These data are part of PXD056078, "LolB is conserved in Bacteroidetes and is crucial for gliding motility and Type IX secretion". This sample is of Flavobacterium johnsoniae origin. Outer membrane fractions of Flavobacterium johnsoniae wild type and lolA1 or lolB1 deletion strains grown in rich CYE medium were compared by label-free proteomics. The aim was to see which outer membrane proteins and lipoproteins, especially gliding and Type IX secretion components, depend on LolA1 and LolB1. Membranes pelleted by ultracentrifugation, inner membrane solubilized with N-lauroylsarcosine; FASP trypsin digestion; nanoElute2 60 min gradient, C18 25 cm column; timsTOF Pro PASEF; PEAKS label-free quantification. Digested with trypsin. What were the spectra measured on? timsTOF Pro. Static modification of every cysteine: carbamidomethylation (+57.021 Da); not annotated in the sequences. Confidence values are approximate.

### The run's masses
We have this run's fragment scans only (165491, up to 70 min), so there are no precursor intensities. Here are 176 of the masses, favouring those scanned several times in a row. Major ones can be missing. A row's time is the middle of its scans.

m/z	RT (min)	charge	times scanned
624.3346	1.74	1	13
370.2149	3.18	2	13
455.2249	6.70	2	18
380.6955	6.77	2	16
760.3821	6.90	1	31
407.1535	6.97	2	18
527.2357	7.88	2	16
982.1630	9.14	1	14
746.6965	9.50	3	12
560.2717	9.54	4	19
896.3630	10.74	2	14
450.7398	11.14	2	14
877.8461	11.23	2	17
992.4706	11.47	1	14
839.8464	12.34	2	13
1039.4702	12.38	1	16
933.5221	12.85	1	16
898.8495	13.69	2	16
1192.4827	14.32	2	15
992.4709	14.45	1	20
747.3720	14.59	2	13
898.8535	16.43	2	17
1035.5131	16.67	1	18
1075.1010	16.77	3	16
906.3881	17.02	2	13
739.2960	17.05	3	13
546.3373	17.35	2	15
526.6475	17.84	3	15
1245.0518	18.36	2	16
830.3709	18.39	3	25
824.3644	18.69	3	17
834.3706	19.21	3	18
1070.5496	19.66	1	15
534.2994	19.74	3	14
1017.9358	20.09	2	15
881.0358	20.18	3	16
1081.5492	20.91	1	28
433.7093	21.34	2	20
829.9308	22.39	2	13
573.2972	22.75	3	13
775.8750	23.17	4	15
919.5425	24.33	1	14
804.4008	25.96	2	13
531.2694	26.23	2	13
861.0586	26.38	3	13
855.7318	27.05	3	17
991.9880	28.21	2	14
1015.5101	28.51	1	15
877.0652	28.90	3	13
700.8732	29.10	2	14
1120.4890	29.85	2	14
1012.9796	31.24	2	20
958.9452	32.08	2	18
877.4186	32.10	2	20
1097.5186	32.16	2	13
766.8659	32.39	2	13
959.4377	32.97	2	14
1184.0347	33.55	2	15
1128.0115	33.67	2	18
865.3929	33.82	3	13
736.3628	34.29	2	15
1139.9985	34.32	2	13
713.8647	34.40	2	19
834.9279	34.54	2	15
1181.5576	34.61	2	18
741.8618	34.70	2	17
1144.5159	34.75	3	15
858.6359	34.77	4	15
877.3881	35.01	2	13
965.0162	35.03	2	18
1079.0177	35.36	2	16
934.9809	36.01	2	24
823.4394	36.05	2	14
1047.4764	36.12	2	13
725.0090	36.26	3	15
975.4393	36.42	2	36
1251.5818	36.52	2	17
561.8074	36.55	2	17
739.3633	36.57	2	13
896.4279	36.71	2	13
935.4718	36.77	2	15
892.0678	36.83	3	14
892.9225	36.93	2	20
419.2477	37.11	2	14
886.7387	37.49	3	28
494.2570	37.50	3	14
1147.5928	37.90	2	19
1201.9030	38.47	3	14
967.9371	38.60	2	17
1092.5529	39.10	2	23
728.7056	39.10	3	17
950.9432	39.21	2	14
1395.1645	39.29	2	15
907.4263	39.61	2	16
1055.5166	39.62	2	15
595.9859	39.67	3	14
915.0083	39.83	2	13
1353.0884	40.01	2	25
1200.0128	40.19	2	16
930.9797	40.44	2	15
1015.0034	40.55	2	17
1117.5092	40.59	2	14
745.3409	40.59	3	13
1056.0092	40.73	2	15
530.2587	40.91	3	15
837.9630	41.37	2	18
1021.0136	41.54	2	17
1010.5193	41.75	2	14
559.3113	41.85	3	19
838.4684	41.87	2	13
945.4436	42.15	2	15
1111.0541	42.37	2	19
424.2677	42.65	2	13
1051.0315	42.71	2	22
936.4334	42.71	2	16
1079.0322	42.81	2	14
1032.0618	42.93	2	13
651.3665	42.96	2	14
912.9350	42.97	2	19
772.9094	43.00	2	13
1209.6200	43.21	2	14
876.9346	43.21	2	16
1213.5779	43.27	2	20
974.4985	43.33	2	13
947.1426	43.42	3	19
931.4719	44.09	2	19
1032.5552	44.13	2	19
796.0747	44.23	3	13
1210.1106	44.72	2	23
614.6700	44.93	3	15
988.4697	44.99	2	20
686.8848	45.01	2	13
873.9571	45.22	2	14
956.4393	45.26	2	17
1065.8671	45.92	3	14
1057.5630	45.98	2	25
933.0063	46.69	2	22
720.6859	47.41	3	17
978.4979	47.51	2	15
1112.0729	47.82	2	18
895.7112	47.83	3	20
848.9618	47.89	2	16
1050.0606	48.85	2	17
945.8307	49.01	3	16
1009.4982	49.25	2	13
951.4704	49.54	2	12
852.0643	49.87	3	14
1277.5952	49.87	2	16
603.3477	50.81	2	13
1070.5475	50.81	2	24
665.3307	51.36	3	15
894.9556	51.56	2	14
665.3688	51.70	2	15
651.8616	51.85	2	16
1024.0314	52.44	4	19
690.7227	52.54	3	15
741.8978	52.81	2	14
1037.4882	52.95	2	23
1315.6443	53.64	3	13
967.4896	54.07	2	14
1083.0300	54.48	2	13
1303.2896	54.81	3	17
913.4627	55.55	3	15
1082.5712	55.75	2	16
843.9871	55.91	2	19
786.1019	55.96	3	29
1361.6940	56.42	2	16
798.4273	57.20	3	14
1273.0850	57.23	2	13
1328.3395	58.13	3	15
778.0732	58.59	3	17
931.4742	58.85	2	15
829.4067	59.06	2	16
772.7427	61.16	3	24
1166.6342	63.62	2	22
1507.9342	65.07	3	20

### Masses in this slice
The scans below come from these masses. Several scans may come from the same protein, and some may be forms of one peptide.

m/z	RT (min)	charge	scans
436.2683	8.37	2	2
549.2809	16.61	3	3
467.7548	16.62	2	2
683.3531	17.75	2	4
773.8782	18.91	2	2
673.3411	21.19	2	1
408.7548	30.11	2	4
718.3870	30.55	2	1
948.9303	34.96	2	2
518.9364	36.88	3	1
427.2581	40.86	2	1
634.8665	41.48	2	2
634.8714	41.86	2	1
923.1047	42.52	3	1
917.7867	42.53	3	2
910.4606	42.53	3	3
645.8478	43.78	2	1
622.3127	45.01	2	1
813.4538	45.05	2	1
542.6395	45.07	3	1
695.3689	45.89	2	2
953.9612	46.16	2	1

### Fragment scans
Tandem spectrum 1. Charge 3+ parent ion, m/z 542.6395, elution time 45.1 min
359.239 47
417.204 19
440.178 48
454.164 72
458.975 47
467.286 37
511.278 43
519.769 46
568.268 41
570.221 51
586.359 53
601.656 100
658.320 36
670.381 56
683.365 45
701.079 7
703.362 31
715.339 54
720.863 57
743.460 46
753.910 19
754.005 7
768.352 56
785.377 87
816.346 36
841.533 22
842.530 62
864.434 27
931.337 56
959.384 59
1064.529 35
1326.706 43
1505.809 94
Interpretation: DNKLNEAVGVLNALR
Probability: 60%
Could also be: something else, probability 40%
Source protein: RagB/SusD domain protein (Fjoh_3801, A5FDB1), if the peptide is right
Assigned peaks:
b7	785.377
b7-NH3	768.352
y5	586.359
y3	359.239
b5-NH3	568.268
y8	841.533

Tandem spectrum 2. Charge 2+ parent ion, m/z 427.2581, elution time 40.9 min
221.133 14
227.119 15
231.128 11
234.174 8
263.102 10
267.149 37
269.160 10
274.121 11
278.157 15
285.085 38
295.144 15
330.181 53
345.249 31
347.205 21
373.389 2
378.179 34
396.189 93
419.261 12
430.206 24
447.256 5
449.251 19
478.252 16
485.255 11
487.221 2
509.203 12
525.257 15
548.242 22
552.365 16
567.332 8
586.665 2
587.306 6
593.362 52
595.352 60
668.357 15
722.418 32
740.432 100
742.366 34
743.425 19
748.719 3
Interpretation: no confident match

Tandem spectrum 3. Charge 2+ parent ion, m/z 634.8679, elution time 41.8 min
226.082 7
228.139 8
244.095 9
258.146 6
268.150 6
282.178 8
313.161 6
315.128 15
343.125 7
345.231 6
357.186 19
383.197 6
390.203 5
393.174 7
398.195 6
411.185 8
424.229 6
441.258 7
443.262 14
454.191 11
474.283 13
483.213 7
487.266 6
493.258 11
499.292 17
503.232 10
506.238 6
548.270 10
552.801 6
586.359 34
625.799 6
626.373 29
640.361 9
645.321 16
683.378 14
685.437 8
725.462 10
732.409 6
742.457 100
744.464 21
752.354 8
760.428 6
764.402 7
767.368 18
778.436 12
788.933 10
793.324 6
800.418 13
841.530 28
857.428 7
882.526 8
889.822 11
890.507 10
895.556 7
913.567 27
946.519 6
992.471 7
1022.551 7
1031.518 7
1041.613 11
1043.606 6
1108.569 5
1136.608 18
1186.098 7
Interpretation: LNEAVGVLNALR
Probability: 90%
Source protein: RagB/SusD domain protein (Fjoh_3801, A5FDB1)
Assigned peaks:
y7	742.457
y5	586.359
y8	841.530
b7	683.378
b8-H2O	778.436
y10	1041.613
b4-NH3	411.185
y6	685.437

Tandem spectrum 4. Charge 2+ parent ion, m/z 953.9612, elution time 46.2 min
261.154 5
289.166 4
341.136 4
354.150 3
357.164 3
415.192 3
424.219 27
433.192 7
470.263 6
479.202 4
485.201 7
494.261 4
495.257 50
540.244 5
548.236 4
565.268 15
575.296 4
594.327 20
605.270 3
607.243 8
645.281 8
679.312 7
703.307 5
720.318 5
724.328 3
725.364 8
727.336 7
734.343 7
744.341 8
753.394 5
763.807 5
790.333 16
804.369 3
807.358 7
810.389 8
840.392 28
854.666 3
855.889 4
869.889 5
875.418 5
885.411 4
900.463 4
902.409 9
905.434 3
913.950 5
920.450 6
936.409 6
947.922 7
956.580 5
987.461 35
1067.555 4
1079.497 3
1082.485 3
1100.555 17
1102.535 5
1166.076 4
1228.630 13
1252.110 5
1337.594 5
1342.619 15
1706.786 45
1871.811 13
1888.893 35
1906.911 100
Interpretation: SLSYNNQIFDMVAYNK
Probability: 99%
Source protein: RagB/SusD domain protein (Fjoh_3801, A5FDB1)
Assigned peaks:
p	1906.911
y4	495.257
y14	1706.786
y8	987.461
y7	840.392
y3	424.219
y5	594.327
y9	1100.555
b7-NH3	790.333
b5	565.268
y6	725.364
y13²⁺	810.389
b6	679.312
b7	807.358
b8	920.450
y2	261.154
b5-NH3	548.236

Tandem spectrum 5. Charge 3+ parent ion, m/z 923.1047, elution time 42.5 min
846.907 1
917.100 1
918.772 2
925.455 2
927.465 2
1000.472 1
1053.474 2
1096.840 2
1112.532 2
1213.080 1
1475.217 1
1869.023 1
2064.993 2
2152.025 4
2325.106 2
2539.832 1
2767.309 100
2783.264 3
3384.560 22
Interpretation: AAAETTASASTNAPAATLGDNNDVLAALK and a calcium ion in place of two protons (+37.947 Da), position not fixed by the fragments
Probability: 40%
Could also be: something else, probability 60%
Source protein: 30S ribosomal protein S1 (SAMN05444388_11595, A0A1M6TFV7), if the peptide is right
Assigned peaks:
p	2767.309
y22	2152.025
y21	2064.993
p-H2O³⁺	917.100
y25²⁺	1213.080

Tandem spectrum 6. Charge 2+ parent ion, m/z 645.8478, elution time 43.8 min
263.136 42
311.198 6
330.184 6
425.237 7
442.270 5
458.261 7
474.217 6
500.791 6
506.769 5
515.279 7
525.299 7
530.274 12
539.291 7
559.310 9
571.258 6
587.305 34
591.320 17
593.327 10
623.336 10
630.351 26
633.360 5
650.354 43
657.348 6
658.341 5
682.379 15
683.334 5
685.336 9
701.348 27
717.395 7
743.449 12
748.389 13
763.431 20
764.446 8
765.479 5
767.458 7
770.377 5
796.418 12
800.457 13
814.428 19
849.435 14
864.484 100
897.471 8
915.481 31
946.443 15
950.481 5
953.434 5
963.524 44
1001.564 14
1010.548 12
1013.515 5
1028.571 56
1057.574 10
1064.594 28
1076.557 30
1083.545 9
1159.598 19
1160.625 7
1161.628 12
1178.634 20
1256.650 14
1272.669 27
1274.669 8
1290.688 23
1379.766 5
Interpretation: LTLNTDEKLPF
Probability: 99%
Source protein: RagB/SusD domain protein (Fjoh_3801, A5FDB1)
Assigned peaks:
b9	1028.571
y2	263.136
b8	915.481
y9	1076.557
p	1290.688
y10-H2O	1159.598
y8-NH3	946.443
y7	849.435
y6	748.389
y9-NH3²⁺	530.274
b9-H2O	1010.548
b8-H2O	897.471
b4-NH3	425.237
b5-H2O	525.299
internal TDEK	474.217
y5	633.360
b4	442.270
b6	658.341
Apparently also in the isolation window: INTVTLGFDLAK (2+), giving y5 593.327, y6 650.354, y7 763.431, y8 864.484, y10 1064.594

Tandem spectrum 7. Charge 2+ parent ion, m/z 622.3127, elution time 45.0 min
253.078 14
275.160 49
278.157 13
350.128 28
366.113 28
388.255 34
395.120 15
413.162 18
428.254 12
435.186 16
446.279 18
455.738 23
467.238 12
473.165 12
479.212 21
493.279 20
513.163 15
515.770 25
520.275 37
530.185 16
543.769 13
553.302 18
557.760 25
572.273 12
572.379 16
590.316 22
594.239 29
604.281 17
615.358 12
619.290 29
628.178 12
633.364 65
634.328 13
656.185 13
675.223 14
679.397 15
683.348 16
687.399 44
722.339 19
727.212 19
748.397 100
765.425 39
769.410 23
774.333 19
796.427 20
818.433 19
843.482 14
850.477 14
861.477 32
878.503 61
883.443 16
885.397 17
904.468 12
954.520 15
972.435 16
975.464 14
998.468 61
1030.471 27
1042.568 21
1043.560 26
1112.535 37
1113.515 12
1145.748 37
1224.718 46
Interpretation: SDYLDKYLNI
Probability: 99%
Source protein: CBS domain-containing protein (SAMN05444388_101218, A0A1M5G1V7)
Assigned peaks:
y6-NH3	748.397
y5-NH3	633.364
b8	998.468
y7	878.503
y6	765.425
b9	1112.535
internal YLDK	520.275
y7-NH3	861.477
b5	594.239
b4	479.212
b6	722.339
b7	885.397

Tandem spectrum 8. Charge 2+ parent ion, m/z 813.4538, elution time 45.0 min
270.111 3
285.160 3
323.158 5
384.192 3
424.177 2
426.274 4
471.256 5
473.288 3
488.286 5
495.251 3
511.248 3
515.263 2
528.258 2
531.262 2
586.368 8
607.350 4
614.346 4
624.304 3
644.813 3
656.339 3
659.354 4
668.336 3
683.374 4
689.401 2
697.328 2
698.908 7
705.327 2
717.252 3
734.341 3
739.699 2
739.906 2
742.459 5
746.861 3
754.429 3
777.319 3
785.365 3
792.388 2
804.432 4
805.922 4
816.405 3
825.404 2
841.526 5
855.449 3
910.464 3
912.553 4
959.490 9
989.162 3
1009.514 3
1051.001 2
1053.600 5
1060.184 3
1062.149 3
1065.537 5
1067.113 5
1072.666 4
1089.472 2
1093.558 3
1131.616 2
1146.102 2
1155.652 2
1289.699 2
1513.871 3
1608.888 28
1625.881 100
Against scan 3, the neutral mass is about 357.17 Da heavier. The peaks in common include that scan's y5, y7 and y8.
Interpretation: DNKLNEAVGVLNALR
Probability: 99%
Source protein: RagB/SusD domain protein (Fjoh_3801, A5FDB1)
Assigned peaks:
y5	586.368
y13²⁺	698.908
y7	742.459
b4	471.256
y8	841.526
y9	912.553
y4	473.288
b7-H2O²⁺	384.192
y11	1155.652
b6-NH3	697.328

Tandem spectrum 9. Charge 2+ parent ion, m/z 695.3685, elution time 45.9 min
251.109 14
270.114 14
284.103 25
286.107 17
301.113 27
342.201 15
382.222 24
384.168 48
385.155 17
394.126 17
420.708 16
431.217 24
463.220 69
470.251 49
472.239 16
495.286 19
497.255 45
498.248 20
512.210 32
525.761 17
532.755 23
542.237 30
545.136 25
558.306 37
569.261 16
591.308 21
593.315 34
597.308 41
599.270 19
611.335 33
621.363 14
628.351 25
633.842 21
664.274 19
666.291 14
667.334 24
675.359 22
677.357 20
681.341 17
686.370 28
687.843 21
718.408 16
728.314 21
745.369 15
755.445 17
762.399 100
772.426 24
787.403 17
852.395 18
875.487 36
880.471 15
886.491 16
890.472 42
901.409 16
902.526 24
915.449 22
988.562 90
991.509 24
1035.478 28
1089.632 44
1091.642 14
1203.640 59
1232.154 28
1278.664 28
Interpretation: WNTIISLVDNSK
Probability: 99%
Source protein: RagB/SusD domain protein (Fjoh_3801, A5FDB1)
Assigned peaks:
y7	762.399
y9	988.562
y4	463.220
y11	1203.640
b3-H2O	384.168
b4-H2O	497.255
y10	1089.632
y8	875.487
p-H2O²⁺	686.370
b2-NH3	284.103
b5	628.351
y6	675.359
b3-NH3	385.155
y7-NH3	745.369

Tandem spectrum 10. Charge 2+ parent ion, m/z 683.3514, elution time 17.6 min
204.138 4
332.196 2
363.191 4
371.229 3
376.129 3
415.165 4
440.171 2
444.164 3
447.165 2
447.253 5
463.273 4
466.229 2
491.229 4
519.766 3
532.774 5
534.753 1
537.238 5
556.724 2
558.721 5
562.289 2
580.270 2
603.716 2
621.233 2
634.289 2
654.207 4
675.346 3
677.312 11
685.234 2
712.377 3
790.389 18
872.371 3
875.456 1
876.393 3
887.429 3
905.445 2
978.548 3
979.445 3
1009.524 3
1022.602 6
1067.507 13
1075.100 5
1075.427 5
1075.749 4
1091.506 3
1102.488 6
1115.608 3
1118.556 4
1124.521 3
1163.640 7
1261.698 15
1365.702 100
Interpretation: KLEYNNLQDTK
Probability: 90%
Source protein: Hypothetical lipoprotein (Fjoh_3505, A5FE45)
Assigned peaks:
p	1365.702
b9	1118.556
y3	363.191
b3	371.229
y9	1124.521
b7	875.456

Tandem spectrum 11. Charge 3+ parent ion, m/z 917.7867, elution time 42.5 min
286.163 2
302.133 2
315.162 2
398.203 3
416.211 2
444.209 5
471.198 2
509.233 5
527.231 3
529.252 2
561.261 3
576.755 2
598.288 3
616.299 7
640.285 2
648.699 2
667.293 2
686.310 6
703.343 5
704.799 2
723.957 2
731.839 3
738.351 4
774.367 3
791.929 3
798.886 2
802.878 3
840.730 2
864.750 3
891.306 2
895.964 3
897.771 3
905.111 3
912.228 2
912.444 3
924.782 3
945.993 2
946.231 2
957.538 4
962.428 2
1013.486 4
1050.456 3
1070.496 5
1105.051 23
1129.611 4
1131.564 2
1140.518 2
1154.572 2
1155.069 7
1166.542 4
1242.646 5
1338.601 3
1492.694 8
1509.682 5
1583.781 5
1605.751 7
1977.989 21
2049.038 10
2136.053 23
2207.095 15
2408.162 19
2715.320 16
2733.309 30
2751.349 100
Interpretation: not identified

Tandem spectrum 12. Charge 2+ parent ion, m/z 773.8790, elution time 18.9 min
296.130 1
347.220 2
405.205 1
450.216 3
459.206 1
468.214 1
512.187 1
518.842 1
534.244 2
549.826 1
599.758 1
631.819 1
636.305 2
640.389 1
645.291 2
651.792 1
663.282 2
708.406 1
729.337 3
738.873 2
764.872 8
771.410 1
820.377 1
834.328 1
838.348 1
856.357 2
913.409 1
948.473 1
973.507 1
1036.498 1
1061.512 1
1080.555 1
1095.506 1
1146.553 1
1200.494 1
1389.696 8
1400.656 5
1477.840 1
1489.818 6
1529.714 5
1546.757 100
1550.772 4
Interpretation: ASHTAIFREEEEK
Probability: 85%
Could also be: something else, probability 15%
Source protein: 30S ribosomal protein S1 (SAMN05444388_11595, A0A1M6TFV7)
Assigned peaks:
p	1546.757
p-H2O²⁺	764.872
b12	1400.656
b5-H2O	450.216
y4	534.244
y5	663.282
b11²⁺	636.305
y8-H2O	1061.512
y3	405.205
b5	468.214
b3	296.130

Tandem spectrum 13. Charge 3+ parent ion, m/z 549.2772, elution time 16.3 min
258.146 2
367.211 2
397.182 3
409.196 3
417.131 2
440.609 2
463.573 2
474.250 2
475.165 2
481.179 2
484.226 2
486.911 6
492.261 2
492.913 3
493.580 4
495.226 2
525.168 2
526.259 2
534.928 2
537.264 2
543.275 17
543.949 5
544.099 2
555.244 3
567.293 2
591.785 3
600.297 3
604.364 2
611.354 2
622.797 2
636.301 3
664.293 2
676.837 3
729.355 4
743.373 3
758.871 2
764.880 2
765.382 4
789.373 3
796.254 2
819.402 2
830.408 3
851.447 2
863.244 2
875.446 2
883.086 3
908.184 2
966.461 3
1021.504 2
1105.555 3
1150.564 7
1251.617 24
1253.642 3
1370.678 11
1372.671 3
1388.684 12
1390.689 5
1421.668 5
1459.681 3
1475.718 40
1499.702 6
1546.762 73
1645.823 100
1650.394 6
Interpretation: VASHTAIFREEEEK
Probability: 99%
Source protein: 30S ribosomal protein S1 (SAMN05444388_11595, A0A1M6TFV7)
Assigned peaks:
p	1645.823
y13	1546.762
y12	1475.718
y10	1251.617
p-H2O³⁺	543.275
y11	1388.684
b12	1370.678
y9	1150.564
b13	1499.702
y12-H2O²⁺	729.355
b12-H2O²⁺	676.837
internal ASHT	397.182
y7	966.461
b6	567.293
b3	258.146
y13-H2O²⁺	764.880

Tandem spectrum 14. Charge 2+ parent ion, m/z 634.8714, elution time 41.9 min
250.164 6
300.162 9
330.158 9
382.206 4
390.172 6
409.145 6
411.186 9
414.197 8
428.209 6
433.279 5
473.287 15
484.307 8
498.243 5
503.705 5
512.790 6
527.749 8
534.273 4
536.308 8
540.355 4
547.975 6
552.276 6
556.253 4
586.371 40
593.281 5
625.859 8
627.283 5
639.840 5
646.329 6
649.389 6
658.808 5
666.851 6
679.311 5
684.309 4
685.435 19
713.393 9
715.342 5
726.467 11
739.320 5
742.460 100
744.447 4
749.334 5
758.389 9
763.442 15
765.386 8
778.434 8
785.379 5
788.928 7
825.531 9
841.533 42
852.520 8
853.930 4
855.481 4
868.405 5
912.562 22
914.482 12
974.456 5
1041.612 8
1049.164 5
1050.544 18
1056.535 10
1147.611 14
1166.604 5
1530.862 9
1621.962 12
The same precursor as scan 3 and at about the same time. Shared peaks include that scan's y5, y6, y7, y8 and y10.
Interpretation: LNEAVGVLNALR
Probability: 99%
Source protein: RagB/SusD domain protein (Fjoh_3801, A5FDB1)
Assigned peaks:
y7	742.460
y8	841.533
y5	586.371
y9	912.562
y6	685.435
y4	473.287
b4-NH3	411.186
b8-H2O	778.434
y10	1041.612
p-H2O²⁺	625.859
y10-NH3²⁺	512.790
b4	428.209

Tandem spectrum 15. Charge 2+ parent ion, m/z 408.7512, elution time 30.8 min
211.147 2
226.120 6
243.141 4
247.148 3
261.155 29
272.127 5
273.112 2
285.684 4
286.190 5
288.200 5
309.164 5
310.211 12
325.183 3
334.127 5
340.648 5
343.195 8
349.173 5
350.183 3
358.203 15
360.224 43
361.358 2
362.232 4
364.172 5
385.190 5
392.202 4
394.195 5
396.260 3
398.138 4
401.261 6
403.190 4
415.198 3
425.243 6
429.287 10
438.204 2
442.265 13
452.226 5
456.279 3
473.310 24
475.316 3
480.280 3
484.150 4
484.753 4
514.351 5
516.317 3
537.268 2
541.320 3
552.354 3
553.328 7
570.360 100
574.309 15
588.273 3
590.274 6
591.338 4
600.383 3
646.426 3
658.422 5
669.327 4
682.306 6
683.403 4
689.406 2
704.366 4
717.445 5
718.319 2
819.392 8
Interpretation: VFPLVNK
Probability: 90%
Source protein: RagB/SusD domain protein (Fjoh_3801, A5FDB1)
Assigned peaks:
y5	570.360
y3	360.224
y2	261.155
y4	473.310
internal PLV	310.211
y3-NH3	343.195
y5-NH3	553.328
y5²⁺	285.684
y4-NH3	456.279
b2	247.148

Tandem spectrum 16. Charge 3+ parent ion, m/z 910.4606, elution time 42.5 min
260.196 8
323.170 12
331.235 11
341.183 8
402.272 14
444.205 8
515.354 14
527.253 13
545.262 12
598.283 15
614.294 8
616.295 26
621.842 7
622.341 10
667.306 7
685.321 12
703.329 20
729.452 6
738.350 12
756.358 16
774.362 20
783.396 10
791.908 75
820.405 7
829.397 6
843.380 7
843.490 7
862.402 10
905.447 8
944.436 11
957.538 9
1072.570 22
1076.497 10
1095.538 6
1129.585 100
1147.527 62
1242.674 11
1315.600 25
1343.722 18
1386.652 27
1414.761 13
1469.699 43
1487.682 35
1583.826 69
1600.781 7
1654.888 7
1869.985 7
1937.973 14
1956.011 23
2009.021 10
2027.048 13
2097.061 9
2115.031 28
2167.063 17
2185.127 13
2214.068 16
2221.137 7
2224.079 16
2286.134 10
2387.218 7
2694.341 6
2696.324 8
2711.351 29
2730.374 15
Interpretation: AAAETTASASTNAPAATLGDNNDVLAALK
Probability: 99%
Source protein: 30S ribosomal protein S1 (SAMN05444388_11595, A0A1M6TFV7)
Assigned peaks:
y11	1129.585
b13	1147.527
b17-H2O	1469.699
b17	1487.682
b16	1386.652
b7	616.295
b15	1315.600
y20	1956.011
y10	1072.570
b9	774.362
b8	703.329
y13	1343.722
b9-H2O	756.358
b7-H2O	598.283
y4	402.272
y5	515.354
y20-H2O	1937.973
y23	2185.127
y21	2027.048
y14	1414.761
b6-H2O	527.253
b8-H2O	685.321
b6	545.262
b11-H2O	944.436
y3	331.235
y12	1242.674
y24	2286.134
y12²⁺+i	622.341
b12	1076.497
y21-H2O	2009.021
y9	957.538
y22-NH3	2097.061
b5	444.205
internal PAAT	341.183
y2	260.196
y12²⁺	621.842
b18	1600.781
y8	843.490
y25	2387.218
b10-H2O	843.380
y7	729.452

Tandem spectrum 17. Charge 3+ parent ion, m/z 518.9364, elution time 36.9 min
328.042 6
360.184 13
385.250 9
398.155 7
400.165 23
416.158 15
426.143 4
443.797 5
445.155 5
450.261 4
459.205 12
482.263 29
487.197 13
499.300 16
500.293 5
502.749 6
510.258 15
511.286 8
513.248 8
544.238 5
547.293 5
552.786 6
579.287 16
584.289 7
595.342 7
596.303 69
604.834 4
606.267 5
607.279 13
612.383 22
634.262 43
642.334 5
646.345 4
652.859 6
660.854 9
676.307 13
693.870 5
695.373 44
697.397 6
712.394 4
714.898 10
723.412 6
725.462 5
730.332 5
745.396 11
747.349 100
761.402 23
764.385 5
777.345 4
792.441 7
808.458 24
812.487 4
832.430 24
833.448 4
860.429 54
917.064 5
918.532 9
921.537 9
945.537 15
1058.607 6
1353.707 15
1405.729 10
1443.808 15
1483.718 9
Interpretation: AYDHFLLVNTYAK
Probability: 99%
Source protein: RagB/SusD domain protein (Fjoh_3801, A5FDB1)
Assigned peaks:
b6	747.349
y5	596.303
b7	860.429
y6	695.373
b5	634.262
y4	482.263
y7	808.458
internal DHF	400.165
y5-NH3	579.287
internal YDH	416.158
b4	487.197
y8	921.537
y11²⁺	660.854
internal DHFL	513.248
a5	606.267
Apparently also in the isolation window: IQRPSYSLLNPLR (3+), giving y4 499.300, y5 612.383, b6 745.396, b7 832.430, b9 1058.607, y12 1443.808

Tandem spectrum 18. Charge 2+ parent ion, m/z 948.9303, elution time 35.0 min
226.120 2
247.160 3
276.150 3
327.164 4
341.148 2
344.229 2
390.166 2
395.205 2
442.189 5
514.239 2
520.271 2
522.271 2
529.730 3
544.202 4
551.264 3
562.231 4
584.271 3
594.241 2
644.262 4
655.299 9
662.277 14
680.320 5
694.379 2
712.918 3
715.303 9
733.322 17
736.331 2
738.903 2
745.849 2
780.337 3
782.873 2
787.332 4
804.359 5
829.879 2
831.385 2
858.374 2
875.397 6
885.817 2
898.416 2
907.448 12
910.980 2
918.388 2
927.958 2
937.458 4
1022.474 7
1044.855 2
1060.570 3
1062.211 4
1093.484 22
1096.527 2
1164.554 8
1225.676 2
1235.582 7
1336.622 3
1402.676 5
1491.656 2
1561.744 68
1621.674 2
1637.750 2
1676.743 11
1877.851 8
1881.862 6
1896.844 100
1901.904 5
Interpretation: GYDPQTAAADGGICIMEK
Probability: 99%
Source protein: RagB/SusD domain protein (Fjoh_3801, A5FDB1)
Assigned peaks:
y15	1561.744
y10	1093.484
b7	733.322
b6	662.277
y8	907.448
y16	1676.743
b7-H2O	715.303
y11	1164.554
y12	1235.582
y9	1022.474
b9	875.397
y5	680.320
b8	804.359
b5-NH3	544.202
b6-H2O	644.262
b8-NH3	787.332
y2	276.150
y13	1336.622
y3-NH3	390.166
internal PQ	226.120
b9-NH3	858.374
y4	520.271
b16	1621.674
y16-H2O²⁺	829.879
internal DPQ	341.148

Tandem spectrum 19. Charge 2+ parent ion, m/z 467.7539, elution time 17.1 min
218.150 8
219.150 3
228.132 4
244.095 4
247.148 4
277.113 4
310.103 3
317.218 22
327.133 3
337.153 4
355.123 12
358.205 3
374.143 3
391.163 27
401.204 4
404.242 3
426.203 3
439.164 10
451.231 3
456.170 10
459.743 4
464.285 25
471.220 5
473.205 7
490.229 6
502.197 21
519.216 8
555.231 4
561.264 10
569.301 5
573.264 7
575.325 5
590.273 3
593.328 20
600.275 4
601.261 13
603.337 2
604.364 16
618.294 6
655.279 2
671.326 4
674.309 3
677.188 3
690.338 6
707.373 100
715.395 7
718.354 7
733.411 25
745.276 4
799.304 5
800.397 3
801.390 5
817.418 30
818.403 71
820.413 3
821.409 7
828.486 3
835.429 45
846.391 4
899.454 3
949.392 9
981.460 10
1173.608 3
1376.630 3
Interpretation: INNEGFLK
Probability: 70%
Could also be: something else, probability 30%
Source protein: TonB-linked outer membrane protein, SusC/RagA family (SAMN05444388_107186, A0A1M5QW98), if the peptide is right
Assigned peaks:
y6	707.373
y4	464.285
y5	593.328
y7	821.409
y6-NH3	690.338
y5-H2O	575.325
b4	471.220
b2	228.132

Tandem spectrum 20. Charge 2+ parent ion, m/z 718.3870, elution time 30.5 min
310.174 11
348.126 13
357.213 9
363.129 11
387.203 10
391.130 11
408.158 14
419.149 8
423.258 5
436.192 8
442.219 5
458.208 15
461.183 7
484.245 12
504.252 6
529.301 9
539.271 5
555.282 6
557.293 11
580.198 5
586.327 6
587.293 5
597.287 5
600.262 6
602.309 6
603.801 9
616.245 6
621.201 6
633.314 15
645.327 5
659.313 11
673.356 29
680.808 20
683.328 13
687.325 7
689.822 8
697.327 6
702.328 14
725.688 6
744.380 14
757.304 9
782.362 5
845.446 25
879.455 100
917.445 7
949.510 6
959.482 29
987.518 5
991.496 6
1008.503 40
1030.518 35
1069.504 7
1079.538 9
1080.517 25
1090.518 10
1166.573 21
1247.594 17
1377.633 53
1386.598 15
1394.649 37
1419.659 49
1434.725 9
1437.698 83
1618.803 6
Interpretation: GIVSAEPNLASSYK
Probability: 90%
Source protein: Zoocin A peptidase family M23 (Fjoh_0119, A5FNQ4)
Assigned peaks:
y8	879.455
y9	1008.503
y11	1166.573
y12²⁺	633.314
y4	484.245
b6	557.293
y2	310.174
a6	529.301
y10	1079.538
b4	357.213
y5	555.282

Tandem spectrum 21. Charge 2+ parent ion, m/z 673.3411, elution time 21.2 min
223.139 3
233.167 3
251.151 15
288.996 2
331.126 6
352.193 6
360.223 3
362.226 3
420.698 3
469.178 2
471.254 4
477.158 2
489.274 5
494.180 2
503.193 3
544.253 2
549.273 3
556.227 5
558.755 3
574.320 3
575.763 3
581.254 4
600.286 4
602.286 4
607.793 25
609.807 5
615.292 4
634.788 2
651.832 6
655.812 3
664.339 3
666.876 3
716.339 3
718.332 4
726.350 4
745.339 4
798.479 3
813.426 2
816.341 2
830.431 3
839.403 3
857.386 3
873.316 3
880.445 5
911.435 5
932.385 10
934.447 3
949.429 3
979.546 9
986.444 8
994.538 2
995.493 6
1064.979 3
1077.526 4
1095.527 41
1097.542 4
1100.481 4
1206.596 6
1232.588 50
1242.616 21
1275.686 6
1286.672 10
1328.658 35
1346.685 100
Interpretation: IHTNDYIENVK
Probability: 99%
Source protein: Peptidoglycan/xylan/chitin deacetylase, PgdA/CDA1 family (SAMN05444388_101303, A0A1M6RAQ1)
Assigned peaks:
y10	1232.588
y9	1095.527
y10-H2O²⁺	607.793
b2	251.151
b8	986.444
internal TND	331.126
b3	352.193
y4	489.274
y7	880.445
y9-H2O	1077.526
b9	1100.481
b10²⁺	600.286
y4-H2O	471.254
y3	360.223
p-H2O²⁺	664.339
b7-NH3²⁺	420.698
b7-H2O	839.403

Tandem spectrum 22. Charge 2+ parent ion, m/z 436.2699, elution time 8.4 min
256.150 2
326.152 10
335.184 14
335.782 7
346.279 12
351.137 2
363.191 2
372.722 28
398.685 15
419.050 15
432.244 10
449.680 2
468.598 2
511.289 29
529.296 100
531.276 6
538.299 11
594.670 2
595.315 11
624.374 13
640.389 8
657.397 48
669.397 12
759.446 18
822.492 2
Interpretation: ITKPVEGK
Probability: 90%
Source protein: Zoocin A peptidase family M23 (Fjoh_0119, A5FNQ4)
Assigned peaks:
y5	529.296
y6	657.397
y5-H2O	511.289
y4	432.244
y5-H2O²⁺	256.150

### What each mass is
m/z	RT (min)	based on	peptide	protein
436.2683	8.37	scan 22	ITKPVEGK	Zoocin A peptidase family M23 (A5FNQ4)
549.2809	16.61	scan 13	VASHTAIFREEEEK	30S ribosomal protein S1 (A0A1M6TFV7)
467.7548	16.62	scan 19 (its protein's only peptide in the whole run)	INNEGFLK (uncertain)	TonB-linked outer membrane protein, SusC/RagA family (A0A1M5QW98), if the peptide is right (rests on one peptide)
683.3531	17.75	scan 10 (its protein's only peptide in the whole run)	KLEYNNLQDTK	Hypothetical lipoprotein (A5FE45) (rests on one peptide)
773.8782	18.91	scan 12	ASHTAIFREEEEK	30S ribosomal protein S1 (A0A1M6TFV7)
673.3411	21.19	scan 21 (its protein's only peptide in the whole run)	IHTNDYIENVK	Peptidoglycan/xylan/chitin deacetylase, PgdA/CDA1 family (A0A1M6RAQ1) (rests on one peptide)
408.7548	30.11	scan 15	VFPLVNK	RagB/SusD domain protein (A5FDB1)
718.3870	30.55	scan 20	GIVSAEPNLASSYK	Zoocin A peptidase family M23 (A5FNQ4)
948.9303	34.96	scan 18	GYDPQTAAADGGICIMEK	RagB/SusD domain protein (A5FDB1)
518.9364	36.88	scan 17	AYDHFLLVNTYAK	RagB/SusD domain protein (A5FDB1)
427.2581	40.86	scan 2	not assigned	-
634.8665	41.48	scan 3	LNEAVGVLNALR	RagB/SusD domain protein (A5FDB1)
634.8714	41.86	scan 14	LNEAVGVLNALR	RagB/SusD domain protein (A5FDB1)
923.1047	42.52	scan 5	AAAETTASASTNAPAATLGDNNDVLAALK plus a calcium ion in place of two protons (+37.947 Da), site not determined (only a guess)	30S ribosomal protein S1 (A0A1M6TFV7), if the peptide is right
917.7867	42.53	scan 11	not assigned	-
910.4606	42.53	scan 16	AAAETTASASTNAPAATLGDNNDVLAALK	30S ribosomal protein S1 (A0A1M6TFV7)
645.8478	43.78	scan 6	LTLNTDEKLPF	RagB/SusD domain protein (A5FDB1)
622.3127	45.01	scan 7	SDYLDKYLNI	CBS domain-containing protein (A0A1M5G1V7)
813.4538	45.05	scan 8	DNKLNEAVGVLNALR	RagB/SusD domain protein (A5FDB1)
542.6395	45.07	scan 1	DNKLNEAVGVLNALR (uncertain)	RagB/SusD domain protein (A5FDB1), if the peptide is right
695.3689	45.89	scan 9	WNTIISLVDNSK	RagB/SusD domain protein (A5FDB1)
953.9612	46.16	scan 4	SLSYNNQIFDMVAYNK	RagB/SusD domain protein (A5FDB1)

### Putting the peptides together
- Scans 3, 4, 6, 8, 9, 14, 15, 17 and 18: 8 peptides of RagB/SusD domain protein (Fjoh_3801, A5FDB1). These scans cover residues 109-120, 138-168, 237-252, 355-369, 427-433 and 464-474 of its 474 residues. Scan 1 may belong here too.
- Scans 12, 13 and 16: 3 peptides of 30S ribosomal protein S1 (SAMN05444388_11595, A0A1M6TFV7). These scans cover residues 537-550 and 554-582 of its 591 residues. Scan 5 may belong here too.
- Scans 20 and 22: 2 peptides of Zoocin A peptidase family M23 (Fjoh_0119, A5FNQ4). These scans cover residues 316-329 and 474-481 of its 562 residues.